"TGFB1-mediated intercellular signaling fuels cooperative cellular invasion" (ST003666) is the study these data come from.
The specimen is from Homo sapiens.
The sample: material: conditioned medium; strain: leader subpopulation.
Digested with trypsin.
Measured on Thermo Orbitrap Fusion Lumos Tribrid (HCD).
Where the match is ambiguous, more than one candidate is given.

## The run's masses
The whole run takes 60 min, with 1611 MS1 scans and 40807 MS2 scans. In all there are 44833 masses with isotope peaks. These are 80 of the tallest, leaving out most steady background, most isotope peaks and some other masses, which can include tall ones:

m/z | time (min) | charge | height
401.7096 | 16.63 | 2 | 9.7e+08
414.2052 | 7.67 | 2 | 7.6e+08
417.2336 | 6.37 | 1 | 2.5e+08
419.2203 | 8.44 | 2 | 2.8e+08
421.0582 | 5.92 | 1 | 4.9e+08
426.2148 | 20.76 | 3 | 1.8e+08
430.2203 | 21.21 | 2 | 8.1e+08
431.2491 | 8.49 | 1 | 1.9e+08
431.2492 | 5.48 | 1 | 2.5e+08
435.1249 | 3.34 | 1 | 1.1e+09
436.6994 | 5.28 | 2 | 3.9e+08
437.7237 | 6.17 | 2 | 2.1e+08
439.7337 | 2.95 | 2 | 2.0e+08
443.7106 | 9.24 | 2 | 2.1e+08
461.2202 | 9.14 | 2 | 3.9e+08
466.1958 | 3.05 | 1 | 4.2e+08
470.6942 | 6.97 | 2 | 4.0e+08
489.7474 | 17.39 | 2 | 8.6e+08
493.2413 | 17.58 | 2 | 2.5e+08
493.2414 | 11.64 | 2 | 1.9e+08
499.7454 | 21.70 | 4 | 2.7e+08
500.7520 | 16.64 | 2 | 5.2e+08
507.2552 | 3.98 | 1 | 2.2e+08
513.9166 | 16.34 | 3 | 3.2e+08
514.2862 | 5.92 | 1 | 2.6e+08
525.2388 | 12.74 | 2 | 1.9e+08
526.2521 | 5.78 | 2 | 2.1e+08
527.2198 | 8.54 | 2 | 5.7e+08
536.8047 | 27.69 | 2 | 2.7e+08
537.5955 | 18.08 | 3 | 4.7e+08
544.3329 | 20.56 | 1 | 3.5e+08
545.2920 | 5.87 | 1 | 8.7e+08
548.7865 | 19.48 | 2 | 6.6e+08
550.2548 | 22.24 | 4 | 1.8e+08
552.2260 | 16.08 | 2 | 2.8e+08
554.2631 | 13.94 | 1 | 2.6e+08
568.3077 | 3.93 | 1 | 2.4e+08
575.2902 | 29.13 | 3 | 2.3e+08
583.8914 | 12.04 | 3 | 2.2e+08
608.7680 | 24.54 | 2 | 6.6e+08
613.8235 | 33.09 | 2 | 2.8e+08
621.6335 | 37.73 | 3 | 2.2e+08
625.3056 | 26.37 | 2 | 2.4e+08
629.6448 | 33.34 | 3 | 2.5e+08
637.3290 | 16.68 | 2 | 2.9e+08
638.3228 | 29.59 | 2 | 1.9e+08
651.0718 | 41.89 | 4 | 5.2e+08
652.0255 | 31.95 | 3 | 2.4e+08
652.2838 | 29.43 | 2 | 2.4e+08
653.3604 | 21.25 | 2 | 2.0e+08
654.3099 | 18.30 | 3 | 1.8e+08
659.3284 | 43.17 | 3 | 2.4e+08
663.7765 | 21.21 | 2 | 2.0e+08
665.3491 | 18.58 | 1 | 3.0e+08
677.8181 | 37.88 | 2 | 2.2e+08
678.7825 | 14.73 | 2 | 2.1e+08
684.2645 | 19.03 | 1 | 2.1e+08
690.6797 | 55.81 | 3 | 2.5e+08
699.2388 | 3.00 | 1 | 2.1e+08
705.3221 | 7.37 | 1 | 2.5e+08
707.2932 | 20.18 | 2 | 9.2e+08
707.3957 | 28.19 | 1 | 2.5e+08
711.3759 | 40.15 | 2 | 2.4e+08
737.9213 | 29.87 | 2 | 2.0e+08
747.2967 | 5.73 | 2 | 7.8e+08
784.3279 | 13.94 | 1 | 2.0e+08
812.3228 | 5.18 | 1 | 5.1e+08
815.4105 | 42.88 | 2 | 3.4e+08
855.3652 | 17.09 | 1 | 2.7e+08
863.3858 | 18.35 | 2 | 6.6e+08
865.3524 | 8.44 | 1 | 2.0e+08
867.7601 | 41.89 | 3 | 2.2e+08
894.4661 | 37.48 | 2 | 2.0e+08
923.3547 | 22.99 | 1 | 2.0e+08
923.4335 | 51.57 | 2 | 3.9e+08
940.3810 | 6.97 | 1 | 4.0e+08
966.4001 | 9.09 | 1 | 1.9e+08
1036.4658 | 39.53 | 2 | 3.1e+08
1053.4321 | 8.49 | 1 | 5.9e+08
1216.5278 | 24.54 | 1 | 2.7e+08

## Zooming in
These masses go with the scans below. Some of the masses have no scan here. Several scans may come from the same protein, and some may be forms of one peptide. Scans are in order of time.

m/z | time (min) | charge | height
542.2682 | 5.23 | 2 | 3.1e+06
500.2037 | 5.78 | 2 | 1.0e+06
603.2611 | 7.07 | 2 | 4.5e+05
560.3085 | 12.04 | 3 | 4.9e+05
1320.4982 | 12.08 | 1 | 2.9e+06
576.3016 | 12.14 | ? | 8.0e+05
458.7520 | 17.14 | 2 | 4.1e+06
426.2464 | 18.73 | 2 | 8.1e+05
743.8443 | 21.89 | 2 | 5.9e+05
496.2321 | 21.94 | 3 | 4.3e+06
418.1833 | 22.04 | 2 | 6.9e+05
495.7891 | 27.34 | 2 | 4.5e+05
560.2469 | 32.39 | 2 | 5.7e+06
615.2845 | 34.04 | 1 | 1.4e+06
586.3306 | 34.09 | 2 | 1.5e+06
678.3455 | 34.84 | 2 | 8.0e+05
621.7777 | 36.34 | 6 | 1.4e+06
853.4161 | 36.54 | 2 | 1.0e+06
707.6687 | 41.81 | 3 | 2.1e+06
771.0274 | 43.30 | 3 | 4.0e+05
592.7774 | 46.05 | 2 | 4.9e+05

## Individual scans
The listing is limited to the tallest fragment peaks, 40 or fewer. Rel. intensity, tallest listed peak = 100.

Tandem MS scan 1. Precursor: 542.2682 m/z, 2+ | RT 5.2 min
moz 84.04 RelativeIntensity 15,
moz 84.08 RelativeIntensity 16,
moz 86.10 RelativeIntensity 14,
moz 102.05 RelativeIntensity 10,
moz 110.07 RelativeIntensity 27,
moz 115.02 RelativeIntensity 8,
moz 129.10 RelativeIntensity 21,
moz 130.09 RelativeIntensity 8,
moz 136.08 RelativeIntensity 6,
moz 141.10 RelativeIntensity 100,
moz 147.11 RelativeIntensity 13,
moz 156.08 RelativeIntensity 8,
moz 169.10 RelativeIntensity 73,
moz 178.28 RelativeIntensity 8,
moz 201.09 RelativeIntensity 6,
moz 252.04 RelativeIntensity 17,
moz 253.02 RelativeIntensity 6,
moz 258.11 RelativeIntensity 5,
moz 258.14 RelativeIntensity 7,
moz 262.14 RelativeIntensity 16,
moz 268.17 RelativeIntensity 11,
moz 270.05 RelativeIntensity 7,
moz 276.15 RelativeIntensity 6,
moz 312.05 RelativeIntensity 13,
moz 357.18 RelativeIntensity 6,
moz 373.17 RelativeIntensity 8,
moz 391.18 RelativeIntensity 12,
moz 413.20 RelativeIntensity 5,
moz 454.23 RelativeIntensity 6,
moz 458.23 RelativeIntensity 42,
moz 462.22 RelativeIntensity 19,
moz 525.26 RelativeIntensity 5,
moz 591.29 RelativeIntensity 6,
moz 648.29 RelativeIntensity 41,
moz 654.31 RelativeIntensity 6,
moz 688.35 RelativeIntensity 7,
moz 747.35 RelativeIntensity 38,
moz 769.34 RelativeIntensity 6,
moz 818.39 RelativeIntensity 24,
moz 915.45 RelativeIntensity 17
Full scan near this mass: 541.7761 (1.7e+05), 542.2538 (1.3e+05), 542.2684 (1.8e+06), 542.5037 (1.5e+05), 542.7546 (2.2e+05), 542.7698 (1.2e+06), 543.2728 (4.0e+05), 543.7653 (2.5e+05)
Proposed sequence: PAPAVGEAEDK
Assignment confidence: 99%
Fragment annotation:
immonium E-H2O 84.04
immonium K-NH3 84.08
immonium E 102.05
y1-H2O 129.10
y1-NH3 130.09
a2 141.10
y1 147.11
b2 169.10
int(EA) 201.09
int(GEA) 258.11
y2 262.14
int(PAV) 268.17
int(AVGE) 357.18
y3-H2O 373.17
y3 391.18
int(PAVGE) 454.23
y9 2+ 458.23
y4 462.22
y6 648.29
y7 747.35
y8 818.39
y9 915.45

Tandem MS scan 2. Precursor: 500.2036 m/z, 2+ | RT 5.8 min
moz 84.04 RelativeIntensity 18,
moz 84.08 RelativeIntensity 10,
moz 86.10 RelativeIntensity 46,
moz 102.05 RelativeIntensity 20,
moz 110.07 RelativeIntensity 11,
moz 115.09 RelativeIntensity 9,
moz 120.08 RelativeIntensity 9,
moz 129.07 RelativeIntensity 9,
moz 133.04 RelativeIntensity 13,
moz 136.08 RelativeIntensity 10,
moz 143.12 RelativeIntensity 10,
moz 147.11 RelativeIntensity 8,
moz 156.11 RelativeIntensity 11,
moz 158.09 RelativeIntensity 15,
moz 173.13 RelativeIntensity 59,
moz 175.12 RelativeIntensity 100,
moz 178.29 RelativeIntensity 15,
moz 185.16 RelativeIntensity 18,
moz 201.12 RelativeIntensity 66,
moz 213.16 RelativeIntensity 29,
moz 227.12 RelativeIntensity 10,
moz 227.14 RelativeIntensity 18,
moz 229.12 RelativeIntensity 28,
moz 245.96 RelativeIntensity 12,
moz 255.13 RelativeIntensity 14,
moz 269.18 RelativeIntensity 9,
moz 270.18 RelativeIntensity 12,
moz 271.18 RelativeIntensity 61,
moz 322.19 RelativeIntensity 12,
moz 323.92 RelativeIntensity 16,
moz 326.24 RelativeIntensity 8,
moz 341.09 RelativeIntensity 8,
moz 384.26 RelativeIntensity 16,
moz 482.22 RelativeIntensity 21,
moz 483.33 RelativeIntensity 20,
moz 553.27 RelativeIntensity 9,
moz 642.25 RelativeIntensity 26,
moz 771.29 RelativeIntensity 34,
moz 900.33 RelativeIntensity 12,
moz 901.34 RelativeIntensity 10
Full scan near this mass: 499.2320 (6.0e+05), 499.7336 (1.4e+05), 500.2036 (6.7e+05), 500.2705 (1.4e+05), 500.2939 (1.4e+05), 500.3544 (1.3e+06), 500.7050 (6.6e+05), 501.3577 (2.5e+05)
Proposed sequence: VEEC[Carbamidomethyl]C[Carbamidomethyl]FR
Assignment confidence: 99%
Fragment annotation:
immonium E-H2O 84.04
immonium E 102.05
immonium F 120.08
immonium C(cam) 133.04
y1-NH3 158.09
y1 175.12
a2 201.12
b2 229.12
y2 322.19
y3 482.22
y4 642.25
y5 771.29
y6 900.33

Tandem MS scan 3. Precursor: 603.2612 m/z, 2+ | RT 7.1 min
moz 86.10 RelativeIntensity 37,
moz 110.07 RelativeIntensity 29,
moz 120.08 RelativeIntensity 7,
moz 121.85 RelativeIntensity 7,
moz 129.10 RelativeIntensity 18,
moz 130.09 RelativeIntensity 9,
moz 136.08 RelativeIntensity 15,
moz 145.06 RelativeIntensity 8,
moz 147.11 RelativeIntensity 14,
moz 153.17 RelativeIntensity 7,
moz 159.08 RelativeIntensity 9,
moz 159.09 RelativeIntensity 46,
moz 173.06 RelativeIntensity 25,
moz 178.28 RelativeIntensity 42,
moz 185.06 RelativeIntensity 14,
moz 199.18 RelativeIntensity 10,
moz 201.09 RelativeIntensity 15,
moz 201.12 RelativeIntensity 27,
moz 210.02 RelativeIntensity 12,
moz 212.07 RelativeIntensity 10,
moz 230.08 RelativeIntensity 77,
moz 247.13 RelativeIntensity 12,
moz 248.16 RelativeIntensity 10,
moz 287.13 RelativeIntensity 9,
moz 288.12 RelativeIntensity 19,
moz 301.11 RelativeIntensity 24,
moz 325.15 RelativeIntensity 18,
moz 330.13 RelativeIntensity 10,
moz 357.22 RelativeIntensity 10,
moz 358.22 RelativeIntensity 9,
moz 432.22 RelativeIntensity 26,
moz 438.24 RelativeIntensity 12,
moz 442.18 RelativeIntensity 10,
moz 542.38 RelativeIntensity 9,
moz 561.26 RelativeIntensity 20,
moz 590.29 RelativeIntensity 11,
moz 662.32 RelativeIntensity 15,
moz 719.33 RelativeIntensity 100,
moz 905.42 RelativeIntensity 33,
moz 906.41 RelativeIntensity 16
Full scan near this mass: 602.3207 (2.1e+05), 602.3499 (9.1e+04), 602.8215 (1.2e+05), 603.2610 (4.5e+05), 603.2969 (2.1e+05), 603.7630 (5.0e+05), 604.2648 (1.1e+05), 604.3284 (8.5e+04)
Proposed sequence: DGGAWGTEQRE
Assignment confidence: 99%
Fragment annotation:
a2 145.06
int(GT) 159.08
immonium W 159.09
b2 173.06
b3-H2O 212.07
b3 230.08
y2-NH3 287.13
int(GTE) 288.12
b4 301.11
y3 432.22
y4 561.26
y5 662.32
y6 719.33
y7 905.42

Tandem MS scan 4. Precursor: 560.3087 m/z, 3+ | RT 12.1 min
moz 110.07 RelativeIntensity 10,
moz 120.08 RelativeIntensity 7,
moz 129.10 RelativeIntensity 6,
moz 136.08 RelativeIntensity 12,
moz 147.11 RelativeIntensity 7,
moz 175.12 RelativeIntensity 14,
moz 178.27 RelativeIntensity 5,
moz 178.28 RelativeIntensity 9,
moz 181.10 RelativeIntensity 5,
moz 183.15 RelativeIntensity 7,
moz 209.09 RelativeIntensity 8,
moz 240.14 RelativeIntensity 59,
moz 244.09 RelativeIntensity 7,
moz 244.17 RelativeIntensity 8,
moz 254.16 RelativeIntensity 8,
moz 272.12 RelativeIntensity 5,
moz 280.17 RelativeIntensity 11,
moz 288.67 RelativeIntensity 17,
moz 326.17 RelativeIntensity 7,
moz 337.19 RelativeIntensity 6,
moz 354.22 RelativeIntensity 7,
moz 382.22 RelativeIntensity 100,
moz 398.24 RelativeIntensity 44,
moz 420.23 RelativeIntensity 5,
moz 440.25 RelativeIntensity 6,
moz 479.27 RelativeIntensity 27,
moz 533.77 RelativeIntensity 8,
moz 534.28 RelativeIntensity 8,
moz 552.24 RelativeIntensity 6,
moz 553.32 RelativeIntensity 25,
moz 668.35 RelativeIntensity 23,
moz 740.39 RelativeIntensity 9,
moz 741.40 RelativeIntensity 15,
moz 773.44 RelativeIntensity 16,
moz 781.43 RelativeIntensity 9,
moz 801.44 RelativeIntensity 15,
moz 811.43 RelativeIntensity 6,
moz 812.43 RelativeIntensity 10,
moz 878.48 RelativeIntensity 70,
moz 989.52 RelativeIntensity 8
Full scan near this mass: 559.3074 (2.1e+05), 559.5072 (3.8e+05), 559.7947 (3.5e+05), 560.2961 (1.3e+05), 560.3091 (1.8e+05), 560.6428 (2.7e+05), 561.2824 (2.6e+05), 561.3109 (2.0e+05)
Proposed sequence: RPGAPPPQPLDLQHR
Assignment confidence: 99%
Fragment annotation:
immonium H 110.07
y1 175.12
b5 2+ 240.14
b2 254.16
b6 2+ 288.67
int(PLD) 326.17
b7 2+ 337.19
a4 354.22
b4 382.22
int(PPPQ) 420.23
b5 479.27
y4 553.32
y5 668.35
a8 773.44
y6 781.43
b8 801.44
y7 878.48
y8-NH3 989.52

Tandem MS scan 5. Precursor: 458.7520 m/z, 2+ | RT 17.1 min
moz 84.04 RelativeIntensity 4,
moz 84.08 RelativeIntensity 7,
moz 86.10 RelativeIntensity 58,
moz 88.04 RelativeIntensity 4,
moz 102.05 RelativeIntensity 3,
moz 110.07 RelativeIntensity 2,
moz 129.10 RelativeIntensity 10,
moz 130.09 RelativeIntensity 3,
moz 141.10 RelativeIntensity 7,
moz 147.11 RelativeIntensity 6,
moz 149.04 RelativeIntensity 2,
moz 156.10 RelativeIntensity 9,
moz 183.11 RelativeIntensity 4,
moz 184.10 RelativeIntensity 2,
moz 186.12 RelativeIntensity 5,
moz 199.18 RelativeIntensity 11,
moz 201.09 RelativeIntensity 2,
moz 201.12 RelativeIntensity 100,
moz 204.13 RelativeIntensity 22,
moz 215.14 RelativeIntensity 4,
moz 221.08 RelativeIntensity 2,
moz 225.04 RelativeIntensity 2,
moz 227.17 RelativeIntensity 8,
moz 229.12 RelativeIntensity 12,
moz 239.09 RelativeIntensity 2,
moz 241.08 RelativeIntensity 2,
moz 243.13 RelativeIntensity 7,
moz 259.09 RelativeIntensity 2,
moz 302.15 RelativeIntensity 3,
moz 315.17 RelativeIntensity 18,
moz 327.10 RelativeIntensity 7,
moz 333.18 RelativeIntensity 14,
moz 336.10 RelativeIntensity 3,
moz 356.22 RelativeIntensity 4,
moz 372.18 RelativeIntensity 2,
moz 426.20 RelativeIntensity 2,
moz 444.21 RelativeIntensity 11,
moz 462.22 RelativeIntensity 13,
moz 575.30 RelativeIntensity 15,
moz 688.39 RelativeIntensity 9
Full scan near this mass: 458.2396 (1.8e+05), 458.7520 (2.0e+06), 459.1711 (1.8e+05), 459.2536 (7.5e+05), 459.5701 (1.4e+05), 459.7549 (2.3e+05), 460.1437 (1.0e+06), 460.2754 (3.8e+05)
Proposed sequence: EVILAEDK
Assignment confidence: 80%
Alternative assignments: VLELEGEK, probability 10%; EVILEADK, probability 5%
Fragment annotation under the best match:
immonium E-H2O 84.04
immonium K-NH3 84.08
immonium L/I 86.10
immonium D 88.04
a1 102.05
y1-H2O 129.10
y1-NH3 130.09
y1 147.11
int(IL-CO) 199.18
int(AE) 201.09
a2 201.12
int(IL) 227.17
b2 229.12
y4-H2O 444.21
y4 462.22
y5 575.30
y6 688.39

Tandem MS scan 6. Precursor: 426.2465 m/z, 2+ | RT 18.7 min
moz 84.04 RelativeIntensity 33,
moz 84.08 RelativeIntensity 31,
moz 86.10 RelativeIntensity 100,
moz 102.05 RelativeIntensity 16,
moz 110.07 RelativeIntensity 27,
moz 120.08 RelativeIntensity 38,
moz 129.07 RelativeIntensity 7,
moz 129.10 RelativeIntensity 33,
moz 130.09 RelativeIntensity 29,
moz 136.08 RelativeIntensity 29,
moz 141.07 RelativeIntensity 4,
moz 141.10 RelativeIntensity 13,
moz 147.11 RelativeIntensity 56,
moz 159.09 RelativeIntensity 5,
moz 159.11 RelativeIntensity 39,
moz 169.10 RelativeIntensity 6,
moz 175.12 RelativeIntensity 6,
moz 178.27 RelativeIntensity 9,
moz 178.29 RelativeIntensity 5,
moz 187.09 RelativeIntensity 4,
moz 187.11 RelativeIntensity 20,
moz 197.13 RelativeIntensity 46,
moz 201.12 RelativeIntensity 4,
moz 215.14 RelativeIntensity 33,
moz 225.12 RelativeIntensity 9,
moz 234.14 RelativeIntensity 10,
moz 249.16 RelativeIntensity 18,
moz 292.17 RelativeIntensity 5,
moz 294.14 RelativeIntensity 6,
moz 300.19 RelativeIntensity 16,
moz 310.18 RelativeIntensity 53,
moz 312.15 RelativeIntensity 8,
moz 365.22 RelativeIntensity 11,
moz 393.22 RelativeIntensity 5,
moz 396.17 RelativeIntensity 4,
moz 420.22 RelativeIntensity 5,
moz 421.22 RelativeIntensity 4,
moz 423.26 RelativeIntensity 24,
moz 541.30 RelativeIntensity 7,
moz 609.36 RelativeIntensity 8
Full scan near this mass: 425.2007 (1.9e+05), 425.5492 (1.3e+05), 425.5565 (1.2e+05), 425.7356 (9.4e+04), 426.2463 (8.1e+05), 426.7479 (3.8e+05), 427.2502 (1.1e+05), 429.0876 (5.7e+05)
Proposed sequence: ELSVLYK
Assignment confidence: 98%
Fragment annotation:
immonium E-H2O 84.04
immonium K-NH3 84.08
immonium L/I 86.10
a1 102.05
y1-H2O 129.10
y1-NH3 130.09
immonium Y 136.08
y1 147.11
int(SV-CO) 159.11
int(SV-H2O) 169.10
int(SV) 187.11
int(LS) 201.12
a2 215.14
b2-H2O 225.12
y2-H2O 292.17
int(LSV) 300.19
y2 310.18
b3-H2O 312.15
y3 423.26
y5 609.36

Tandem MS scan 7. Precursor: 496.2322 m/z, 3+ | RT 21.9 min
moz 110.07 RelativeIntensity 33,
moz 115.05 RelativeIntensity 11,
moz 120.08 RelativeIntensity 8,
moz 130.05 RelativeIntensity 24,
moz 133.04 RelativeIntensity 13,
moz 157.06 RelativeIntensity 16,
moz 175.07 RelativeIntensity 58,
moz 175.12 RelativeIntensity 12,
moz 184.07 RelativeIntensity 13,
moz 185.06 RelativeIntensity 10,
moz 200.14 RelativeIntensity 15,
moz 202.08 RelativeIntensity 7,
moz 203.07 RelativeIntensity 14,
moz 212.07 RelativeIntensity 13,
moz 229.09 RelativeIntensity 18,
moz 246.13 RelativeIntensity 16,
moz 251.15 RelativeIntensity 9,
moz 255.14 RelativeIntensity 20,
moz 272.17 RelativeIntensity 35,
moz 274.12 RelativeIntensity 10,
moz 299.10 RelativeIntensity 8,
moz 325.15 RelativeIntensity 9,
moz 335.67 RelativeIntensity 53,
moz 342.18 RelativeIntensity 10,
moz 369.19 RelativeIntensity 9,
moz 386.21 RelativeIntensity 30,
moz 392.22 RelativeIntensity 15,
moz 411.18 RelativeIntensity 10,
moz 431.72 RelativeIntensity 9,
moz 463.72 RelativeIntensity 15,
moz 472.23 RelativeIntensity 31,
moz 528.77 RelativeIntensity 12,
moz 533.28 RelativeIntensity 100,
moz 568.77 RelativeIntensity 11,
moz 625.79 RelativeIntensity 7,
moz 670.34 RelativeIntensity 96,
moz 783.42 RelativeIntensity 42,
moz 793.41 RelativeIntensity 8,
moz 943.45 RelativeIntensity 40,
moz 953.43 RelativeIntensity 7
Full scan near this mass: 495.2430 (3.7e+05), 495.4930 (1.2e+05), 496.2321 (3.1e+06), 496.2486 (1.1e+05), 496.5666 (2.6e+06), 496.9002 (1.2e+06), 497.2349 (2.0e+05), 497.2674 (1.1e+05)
Proposed sequence: DSNNLC[Carbamidomethyl]LHFNPR
Assignment confidence: 99%
Fragment annotation:
immonium H 110.07
immonium F 120.08
immonium C(cam) 133.04
a2 175.07
y1 175.12
int(SN-H2O) 184.07
b2-H2O 185.06
int(SN) 202.08
b2 203.07
int(NN) 229.09
int(LC[Carbamidomethyl]-CO) 246.13
int(LH) 251.15
y2-NH3 255.14
y2 272.17
int(LC[Carbamidomethyl]) 274.12
b3-H2O 299.10
y5 2+ 335.67
int(NNL) 342.18
y3-NH3 369.19
y3 386.21
y6 2+ 392.22
int(C[Carbamidomethyl]LH) 411.18
y7-NH3 2+ 463.72
y7 2+ 472.23
y8 2+ 528.77
y4 533.28
y5 670.34
y6 783.42
y7 943.45

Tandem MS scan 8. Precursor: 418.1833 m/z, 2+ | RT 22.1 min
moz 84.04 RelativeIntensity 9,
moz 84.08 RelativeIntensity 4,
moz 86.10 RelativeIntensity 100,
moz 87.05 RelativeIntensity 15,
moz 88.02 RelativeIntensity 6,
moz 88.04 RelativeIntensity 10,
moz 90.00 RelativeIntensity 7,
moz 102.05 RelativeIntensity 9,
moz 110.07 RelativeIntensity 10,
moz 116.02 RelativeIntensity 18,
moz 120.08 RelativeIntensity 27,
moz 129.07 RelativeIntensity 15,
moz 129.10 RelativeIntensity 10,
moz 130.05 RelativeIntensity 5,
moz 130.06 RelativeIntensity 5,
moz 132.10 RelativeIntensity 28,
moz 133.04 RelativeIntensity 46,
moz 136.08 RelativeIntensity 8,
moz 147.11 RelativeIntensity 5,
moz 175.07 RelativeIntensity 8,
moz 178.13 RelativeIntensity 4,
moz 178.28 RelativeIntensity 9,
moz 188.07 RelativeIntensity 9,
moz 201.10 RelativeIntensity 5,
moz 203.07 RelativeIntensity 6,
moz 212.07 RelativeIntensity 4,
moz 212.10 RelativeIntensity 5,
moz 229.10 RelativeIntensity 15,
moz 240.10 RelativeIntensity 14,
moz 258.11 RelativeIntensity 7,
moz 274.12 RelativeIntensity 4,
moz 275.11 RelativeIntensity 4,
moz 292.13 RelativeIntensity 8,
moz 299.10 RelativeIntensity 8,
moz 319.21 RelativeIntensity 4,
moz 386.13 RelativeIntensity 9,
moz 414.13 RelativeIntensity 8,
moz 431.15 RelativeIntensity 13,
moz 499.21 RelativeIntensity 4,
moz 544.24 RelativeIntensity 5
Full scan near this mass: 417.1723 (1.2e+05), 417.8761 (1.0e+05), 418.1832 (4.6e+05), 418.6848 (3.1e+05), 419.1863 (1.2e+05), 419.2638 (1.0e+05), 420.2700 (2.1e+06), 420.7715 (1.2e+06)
Against scan 7, the neutral mass is about 651.32 Da lighter. The peaks in common include that scan's b2. Moved by the same mass: that scan's y6 to 132.10 (y1 here), y7 to 292.13 (y2 here).
Proposed sequence: DSNNLC[Carbamidomethyl]L
Assignment confidence: 95%
Fragment annotation:
immonium L/I 86.10
immonium N 87.05
a1 88.04
y1 132.10
immonium C(cam) 133.04
a2 175.07
b2 203.07
y2-H2O 274.12
y2 292.13
b3-H2O 299.10
b4-NH3 414.13
b4 431.15
b5 544.24

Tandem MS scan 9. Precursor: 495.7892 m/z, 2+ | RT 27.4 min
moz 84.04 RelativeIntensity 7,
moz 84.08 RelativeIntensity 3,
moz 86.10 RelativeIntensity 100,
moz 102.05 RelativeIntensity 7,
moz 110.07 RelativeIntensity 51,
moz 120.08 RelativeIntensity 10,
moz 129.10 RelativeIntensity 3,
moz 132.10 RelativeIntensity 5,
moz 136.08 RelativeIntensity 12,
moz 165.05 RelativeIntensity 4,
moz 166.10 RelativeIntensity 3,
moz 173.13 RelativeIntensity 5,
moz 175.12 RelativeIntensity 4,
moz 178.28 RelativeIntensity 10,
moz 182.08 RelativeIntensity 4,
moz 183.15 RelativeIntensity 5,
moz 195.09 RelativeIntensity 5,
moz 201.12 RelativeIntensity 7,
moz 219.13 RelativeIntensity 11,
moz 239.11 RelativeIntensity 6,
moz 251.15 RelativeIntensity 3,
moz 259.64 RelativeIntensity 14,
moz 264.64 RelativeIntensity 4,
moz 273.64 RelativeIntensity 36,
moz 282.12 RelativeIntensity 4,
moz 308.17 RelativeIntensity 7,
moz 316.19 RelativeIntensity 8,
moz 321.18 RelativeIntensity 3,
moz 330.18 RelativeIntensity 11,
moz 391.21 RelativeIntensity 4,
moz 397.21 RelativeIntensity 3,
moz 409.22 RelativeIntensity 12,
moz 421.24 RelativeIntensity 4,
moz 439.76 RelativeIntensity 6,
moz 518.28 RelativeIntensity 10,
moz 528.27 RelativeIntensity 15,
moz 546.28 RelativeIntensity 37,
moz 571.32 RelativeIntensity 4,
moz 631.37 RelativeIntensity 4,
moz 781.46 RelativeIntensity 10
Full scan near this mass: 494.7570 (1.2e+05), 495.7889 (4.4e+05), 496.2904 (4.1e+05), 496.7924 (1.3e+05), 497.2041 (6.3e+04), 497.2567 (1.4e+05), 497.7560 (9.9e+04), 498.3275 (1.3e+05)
Proposed sequence: HTLGHLLSL
Assignment confidence: 99%
Fragment annotation:
immonium L/I 86.10
immonium H 110.07
y1 132.10
int(GH) 195.09
y2-H2O 201.12
y2 219.13
b2 239.11
int(HL) 251.15
b5-H2O 2+ 264.64
b5 2+ 273.64
int(LGH) 308.17
b6-H2O 2+ 321.18
b6 2+ 330.18
b4-H2O 391.21
b4 409.22
a5 518.28
b5-H2O 528.27
b5 546.28

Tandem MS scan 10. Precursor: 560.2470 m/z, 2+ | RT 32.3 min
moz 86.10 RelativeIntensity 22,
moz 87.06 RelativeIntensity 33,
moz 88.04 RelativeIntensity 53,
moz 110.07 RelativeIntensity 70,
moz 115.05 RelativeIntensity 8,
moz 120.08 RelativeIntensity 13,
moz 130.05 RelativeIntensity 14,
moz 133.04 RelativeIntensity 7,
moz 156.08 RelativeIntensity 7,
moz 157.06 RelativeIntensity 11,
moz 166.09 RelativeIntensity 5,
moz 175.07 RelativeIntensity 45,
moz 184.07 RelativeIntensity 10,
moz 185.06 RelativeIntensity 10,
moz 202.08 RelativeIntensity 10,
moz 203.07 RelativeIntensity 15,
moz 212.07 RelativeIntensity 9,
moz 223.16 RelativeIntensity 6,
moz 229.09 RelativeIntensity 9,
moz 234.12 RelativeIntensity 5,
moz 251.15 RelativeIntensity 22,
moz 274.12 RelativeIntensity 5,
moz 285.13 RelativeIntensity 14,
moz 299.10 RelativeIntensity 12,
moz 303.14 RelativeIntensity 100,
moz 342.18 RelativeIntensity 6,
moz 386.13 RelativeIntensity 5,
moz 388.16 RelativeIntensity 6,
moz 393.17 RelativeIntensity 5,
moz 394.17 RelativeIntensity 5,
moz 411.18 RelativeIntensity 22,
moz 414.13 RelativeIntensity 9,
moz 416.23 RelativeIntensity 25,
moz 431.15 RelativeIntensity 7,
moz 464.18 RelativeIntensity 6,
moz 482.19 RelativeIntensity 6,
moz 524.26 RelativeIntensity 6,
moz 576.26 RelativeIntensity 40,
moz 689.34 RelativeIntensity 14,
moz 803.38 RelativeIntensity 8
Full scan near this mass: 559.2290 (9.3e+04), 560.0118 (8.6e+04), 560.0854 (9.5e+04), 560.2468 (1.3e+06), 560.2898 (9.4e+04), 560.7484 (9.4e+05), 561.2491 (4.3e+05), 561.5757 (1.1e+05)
Compared with scan 8, this peptide measures about 284.13 Da heavier. Shared peaks include scan 8's b2 and b4. Moved by the same mass: scan 8's y1 to 416.23 (y3 here), y2 to 576.26 (y4 here).
Proposed sequence: DSNNLC[Carbamidomethyl]LHF
Assignment confidence: 99%
Fragment annotation:
immonium L/I 86.10
immonium N 87.06
a1 88.04
immonium H 110.07
immonium F 120.08
immonium C(cam) 133.04
y1 166.09
a2 175.07
int(SN-H2O) 184.07
b2-H2O 185.06
int(SN) 202.08
b2 203.07
int(LH-CO) 223.16
int(NN) 229.09
int(LH) 251.15
int(LC[Carbamidomethyl]) 274.12
y2-H2O 285.13
b3-H2O 299.10
y2 303.14
int(NNL) 342.18
int(NLC[Carbamidomethyl]) 388.16
int(C[Carbamidomethyl]LH) 411.18
b4-NH3 414.13
y3 416.23
b4 431.15
int(LC[Carbamidomethyl]LH) 524.26
y4 576.26
y5 689.34
y6 803.38

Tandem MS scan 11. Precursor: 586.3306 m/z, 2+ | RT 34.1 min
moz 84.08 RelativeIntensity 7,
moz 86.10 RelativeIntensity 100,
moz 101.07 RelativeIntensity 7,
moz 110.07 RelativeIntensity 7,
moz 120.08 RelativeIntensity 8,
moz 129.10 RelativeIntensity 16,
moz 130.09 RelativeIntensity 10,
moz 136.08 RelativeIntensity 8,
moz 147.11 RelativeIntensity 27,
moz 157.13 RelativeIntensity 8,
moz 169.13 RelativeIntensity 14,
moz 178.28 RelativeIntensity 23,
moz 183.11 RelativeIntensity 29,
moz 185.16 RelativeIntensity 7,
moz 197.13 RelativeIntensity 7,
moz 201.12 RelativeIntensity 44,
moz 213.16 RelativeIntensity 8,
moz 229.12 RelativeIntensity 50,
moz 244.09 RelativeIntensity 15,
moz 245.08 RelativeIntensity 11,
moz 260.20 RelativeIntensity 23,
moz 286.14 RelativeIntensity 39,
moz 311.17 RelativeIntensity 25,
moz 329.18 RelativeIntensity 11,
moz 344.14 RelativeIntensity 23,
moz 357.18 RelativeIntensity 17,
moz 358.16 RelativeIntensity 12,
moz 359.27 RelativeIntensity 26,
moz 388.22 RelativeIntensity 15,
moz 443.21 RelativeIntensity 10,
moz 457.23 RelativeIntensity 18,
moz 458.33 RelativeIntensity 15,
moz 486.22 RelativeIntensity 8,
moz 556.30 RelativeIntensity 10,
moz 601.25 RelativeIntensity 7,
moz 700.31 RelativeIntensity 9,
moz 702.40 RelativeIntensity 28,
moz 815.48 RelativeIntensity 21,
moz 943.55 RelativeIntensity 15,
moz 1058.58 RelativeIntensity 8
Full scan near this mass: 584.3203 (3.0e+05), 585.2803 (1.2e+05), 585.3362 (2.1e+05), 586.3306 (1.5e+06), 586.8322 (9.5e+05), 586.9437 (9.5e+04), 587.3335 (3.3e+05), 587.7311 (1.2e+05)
Proposed sequence: LDGALDEVVLK
Assignment confidence: 99%
Fragment annotation:
immonium K-NH3 84.08
immonium L/I 86.10
y1-H2O 129.10
y1-NH3 130.09
y1 147.11
int(VL-CO) 185.16
a2 201.12
int(VL) 213.16
b2 229.12
int(DGA) 244.09
int(DE) 245.08
y2 260.20
b3 286.14
a4 329.18
int(DEV) 344.14
b4 357.18
int(LDE) 358.16
y3 359.27
int(DEVV) 443.21
int(LDEV) 457.23
y4 458.33
y6 702.40
y7 815.48
y9 943.55
y10 1058.58

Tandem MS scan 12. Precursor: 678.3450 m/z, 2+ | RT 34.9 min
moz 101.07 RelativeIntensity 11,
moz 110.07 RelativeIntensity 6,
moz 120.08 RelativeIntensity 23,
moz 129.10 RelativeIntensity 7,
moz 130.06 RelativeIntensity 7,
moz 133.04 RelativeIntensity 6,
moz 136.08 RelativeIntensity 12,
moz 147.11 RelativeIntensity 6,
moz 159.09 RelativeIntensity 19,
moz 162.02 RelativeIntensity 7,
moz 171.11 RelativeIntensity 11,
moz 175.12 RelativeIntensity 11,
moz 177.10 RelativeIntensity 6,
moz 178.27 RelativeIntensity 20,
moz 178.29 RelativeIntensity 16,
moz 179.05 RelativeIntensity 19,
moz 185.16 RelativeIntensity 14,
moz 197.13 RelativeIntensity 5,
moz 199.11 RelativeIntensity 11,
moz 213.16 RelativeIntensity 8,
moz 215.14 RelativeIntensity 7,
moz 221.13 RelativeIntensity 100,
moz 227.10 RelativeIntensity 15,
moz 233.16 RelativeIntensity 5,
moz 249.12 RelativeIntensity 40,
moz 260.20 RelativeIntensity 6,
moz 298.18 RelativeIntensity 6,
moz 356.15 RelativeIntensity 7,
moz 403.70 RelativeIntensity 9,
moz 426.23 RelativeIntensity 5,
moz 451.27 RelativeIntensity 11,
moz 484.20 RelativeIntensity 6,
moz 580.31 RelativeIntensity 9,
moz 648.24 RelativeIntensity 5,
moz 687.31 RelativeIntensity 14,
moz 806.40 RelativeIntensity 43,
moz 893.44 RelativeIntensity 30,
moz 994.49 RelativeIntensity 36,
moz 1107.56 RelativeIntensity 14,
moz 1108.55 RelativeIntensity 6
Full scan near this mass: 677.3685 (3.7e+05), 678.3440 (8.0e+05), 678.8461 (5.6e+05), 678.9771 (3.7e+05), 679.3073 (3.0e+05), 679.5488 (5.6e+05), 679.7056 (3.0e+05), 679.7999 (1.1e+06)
Proposed sequence: TFLTSPEELYR
Assignment confidence: 99%
Fragment annotation:
immonium F 120.08
immonium Y 136.08
y1 175.12
int(LT-H2O) 197.13
int(PE-CO) 199.11
int(LT) 215.14
a2 221.13
int(PE) 227.10
b2 249.12
int(PEE) 356.15
y6 2+ 403.70
y3 451.27
y4 580.31
y6 806.40
y7 893.44
y8 994.49
y9 1107.56

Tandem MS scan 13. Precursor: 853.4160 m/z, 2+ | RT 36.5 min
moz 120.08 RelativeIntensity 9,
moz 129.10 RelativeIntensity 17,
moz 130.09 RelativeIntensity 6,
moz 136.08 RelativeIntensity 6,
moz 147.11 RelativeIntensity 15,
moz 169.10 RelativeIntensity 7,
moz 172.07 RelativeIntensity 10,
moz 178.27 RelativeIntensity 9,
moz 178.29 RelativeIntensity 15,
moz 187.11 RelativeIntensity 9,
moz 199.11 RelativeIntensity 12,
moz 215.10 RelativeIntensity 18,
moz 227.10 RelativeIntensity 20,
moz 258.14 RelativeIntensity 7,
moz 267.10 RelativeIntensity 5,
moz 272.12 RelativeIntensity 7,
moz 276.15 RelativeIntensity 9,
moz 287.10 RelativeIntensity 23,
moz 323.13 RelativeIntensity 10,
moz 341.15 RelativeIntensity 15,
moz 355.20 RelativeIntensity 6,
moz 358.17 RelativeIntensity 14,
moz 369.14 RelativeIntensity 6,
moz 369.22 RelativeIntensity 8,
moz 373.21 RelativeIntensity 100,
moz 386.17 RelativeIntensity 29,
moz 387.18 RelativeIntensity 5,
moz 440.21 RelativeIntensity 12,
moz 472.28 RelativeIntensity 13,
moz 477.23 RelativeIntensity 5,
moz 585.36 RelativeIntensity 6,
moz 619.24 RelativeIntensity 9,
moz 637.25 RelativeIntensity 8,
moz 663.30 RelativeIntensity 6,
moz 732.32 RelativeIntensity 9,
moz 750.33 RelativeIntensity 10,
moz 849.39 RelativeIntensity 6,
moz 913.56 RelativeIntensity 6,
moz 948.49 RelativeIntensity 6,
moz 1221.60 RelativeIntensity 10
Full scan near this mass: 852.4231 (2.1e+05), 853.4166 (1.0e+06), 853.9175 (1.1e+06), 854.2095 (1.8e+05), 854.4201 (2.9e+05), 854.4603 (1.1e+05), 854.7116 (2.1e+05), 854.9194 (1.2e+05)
Proposed sequence: VDGNVSGEFTDLVPEK
Assignment confidence: 99%
Fragment annotation:
immonium F 120.08
y1-H2O 129.10
y1-NH3 130.09
y1 147.11
int(GN) 172.07
a2 187.11
int(PE-CO) 199.11
b2 215.10
int(PE) 227.10
y2-H2O 258.14
b3 272.12
y2 276.15
int(DGN) 287.10
y3-H2O 355.20
a4 358.17
b4-NH3 369.14
y3 373.21
b4 386.17
y4 472.28
int(FTDL) 477.23
y5 585.36
y8 948.49
y11 1221.60

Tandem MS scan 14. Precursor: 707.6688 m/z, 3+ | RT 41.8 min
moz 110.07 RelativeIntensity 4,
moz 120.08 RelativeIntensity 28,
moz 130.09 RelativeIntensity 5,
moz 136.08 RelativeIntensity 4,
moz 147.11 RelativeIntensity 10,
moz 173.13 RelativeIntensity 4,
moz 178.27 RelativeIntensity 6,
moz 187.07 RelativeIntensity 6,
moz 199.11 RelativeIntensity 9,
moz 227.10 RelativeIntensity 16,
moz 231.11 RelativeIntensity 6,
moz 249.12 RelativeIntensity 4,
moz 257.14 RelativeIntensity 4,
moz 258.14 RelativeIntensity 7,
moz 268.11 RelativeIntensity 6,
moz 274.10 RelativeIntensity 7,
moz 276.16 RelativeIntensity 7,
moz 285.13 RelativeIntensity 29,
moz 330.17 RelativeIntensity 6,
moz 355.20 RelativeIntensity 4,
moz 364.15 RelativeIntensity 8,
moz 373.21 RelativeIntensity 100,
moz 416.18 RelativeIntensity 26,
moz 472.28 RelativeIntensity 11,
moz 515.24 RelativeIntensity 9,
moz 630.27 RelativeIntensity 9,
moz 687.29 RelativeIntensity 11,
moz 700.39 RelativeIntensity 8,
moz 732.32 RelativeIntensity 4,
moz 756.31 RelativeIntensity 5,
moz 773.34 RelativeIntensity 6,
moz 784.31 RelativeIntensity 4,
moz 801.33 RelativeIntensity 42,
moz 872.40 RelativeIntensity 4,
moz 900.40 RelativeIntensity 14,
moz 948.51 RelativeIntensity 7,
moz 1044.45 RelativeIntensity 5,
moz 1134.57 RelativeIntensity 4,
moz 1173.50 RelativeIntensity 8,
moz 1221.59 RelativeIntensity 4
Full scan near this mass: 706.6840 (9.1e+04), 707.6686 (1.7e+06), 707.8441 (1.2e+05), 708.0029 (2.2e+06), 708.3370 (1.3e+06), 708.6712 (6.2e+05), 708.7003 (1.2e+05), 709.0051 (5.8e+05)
Relative to scan 13, this peptide measures about 415.17 Da heavier. The peaks in common include scan 13's y1, y2, y3, y4, y8 and y11. Shifted by that mass: that scan's b2 to 630.27 (b5 here), b3 to 687.29 (b6 here), b4 to 801.33 (b7 here).
Proposed sequence: FHMVDGNVSGEFTDLVPEK
Assignment confidence: 99%
Fragment annotation:
immonium H 110.07
immonium F 120.08
y1-NH3 130.09
y1 147.11
int(GE) 187.07
int(PE-CO) 199.11
int(PE) 227.10
b4-H2O 2+ 249.12
a2 257.14
y2-H2O 258.14
int(SGE) 274.10
y2 276.16
b2 285.13
int(TDL) 330.17
y3-H2O 355.20
int(FTD) 364.15
y3 373.21
b3 416.18
y4 472.28
b4 515.24
b5 630.27
b6 687.29
y6 700.39
a7 773.34
b7-NH3 784.31
b7 801.33
a8 872.40
b8 900.40
y8 948.51
b10 1044.45
y10 1134.57
b11 1173.50
y11 1221.59

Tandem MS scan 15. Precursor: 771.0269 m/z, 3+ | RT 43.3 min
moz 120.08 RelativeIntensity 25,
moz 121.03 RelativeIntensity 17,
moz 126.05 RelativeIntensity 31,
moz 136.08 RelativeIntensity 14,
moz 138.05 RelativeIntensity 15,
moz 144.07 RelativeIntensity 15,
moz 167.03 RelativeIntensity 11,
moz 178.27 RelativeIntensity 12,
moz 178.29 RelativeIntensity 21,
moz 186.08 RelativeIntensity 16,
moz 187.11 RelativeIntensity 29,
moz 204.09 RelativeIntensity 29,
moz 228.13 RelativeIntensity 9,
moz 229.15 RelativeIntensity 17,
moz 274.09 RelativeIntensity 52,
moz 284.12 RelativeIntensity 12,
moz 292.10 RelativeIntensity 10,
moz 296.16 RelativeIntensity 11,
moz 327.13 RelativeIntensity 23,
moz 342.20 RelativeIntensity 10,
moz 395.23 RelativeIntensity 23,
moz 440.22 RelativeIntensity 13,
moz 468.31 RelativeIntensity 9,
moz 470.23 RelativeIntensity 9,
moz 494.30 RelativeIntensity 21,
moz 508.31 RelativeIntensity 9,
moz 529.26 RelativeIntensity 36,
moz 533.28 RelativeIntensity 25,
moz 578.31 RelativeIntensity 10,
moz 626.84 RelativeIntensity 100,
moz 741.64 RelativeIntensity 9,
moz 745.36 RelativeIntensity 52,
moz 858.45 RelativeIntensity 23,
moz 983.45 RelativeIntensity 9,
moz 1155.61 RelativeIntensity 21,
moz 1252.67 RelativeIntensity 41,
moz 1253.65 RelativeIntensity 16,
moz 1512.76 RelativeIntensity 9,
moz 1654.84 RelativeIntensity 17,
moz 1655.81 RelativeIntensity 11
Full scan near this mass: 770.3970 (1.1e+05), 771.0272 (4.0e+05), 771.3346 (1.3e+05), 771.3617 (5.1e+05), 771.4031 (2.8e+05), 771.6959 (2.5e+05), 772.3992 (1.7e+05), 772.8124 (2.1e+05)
Proposed sequence: unassigned

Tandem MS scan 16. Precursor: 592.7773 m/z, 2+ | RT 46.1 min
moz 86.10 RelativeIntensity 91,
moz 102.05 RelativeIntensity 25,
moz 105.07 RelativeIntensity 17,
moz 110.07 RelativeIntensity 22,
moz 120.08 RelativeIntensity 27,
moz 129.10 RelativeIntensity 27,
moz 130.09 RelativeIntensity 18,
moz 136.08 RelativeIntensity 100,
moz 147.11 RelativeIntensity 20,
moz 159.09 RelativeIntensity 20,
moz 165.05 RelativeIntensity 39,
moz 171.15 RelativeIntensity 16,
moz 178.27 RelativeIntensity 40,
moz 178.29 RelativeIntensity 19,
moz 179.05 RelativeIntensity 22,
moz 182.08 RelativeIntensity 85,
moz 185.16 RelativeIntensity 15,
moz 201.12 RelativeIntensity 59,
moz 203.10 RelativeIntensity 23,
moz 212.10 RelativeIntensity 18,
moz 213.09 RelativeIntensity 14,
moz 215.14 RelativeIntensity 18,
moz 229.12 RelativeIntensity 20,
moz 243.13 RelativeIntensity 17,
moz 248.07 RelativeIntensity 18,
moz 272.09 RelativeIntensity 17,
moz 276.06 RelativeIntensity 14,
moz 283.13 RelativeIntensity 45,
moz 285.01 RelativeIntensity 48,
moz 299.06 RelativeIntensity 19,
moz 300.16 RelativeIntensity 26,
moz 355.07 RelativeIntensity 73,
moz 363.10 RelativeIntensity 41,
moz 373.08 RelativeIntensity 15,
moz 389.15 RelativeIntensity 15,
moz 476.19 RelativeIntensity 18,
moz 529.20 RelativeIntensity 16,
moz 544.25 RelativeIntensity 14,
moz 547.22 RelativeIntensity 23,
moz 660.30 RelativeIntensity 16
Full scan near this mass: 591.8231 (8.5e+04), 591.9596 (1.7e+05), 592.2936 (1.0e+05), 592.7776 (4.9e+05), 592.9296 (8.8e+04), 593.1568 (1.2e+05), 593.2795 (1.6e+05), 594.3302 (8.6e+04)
Proposed sequence: SC[Carbamidomethyl]DLALLETY
Assignment confidence: 99%
Fragment annotation:
immonium L/I 86.10
immonium E 102.05
immonium Y 136.08
y1 182.08
b2 248.07
y2 283.13
int(DLA) 300.16
b3 363.10
int(C[Carbamidomethyl]DL) 389.15
b4 476.19
b5-H2O 529.20
b5 547.22
b6 660.30

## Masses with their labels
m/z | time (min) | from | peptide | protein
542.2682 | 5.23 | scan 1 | PAPAVGEAEDK | YBX3
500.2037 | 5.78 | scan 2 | VEEC[Carbamidomethyl]C[Carbamidomethyl]FR | IGF2
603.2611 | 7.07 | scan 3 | DGGAWGTEQRE | LGALS1
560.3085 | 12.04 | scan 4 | RPGAPPPQPLDLQHR | HSPG2
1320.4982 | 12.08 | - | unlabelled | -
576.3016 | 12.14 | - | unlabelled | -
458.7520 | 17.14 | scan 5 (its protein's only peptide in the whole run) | EVILAEDK (uncertain) | CAMK1, if the peptide is right (rests on one peptide)
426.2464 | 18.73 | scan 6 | ELSVLYK | OTUB1
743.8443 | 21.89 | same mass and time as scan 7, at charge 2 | DSNNLC[Carbamidomethyl]LHFNPR | LGALS1
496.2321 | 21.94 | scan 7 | DSNNLC[Carbamidomethyl]LHFNPR | LGALS1
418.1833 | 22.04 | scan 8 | DSNNLC[Carbamidomethyl]L | LGALS1
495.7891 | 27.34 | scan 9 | HTLGHLLSL | PLOD1
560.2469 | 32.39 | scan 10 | DSNNLC[Carbamidomethyl]LHF | LGALS1
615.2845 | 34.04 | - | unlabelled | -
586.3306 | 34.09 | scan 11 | LDGALDEVVLK | PLOD1
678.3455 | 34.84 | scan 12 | TFLTSPEELYR | AHSA1
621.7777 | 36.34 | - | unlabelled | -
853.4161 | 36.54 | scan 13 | VDGNVSGEFTDLVPEK | AHSA1
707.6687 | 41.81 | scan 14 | FHMVDGNVSGEFTDLVPEK | AHSA1
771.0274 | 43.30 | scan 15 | unlabelled | -
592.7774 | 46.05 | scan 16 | SC[Carbamidomethyl]DLALLETY | IGF2

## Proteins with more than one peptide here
- Scans 2 and 16: 2 peptides of Insulin-like growth factor 2 (IGF2, P01344). These scans cover residues 67-83 of its 180 residues.
- Scans 3, 7, 8 and 10: 4 peptides of Galectin-1 (LGALS1, P09382). These scans cover residues 38-49 and 65-75 of its 135 residues.
- Scans 9 and 11: 2 peptides of Procollagen-lysine,2-oxoglutarate 5-dioxygenase 1 (PLOD1, Q02809). These scans cover residues 210-220 and 500-508 of its 727 residues.
- Scans 12, 13 and 14: 3 peptides of Activator of 90 kDa heat shock protein ATPase homolog 1 (AHSA1, O95433). These scans cover residues 214-224 and 250-268 of its 338 residues.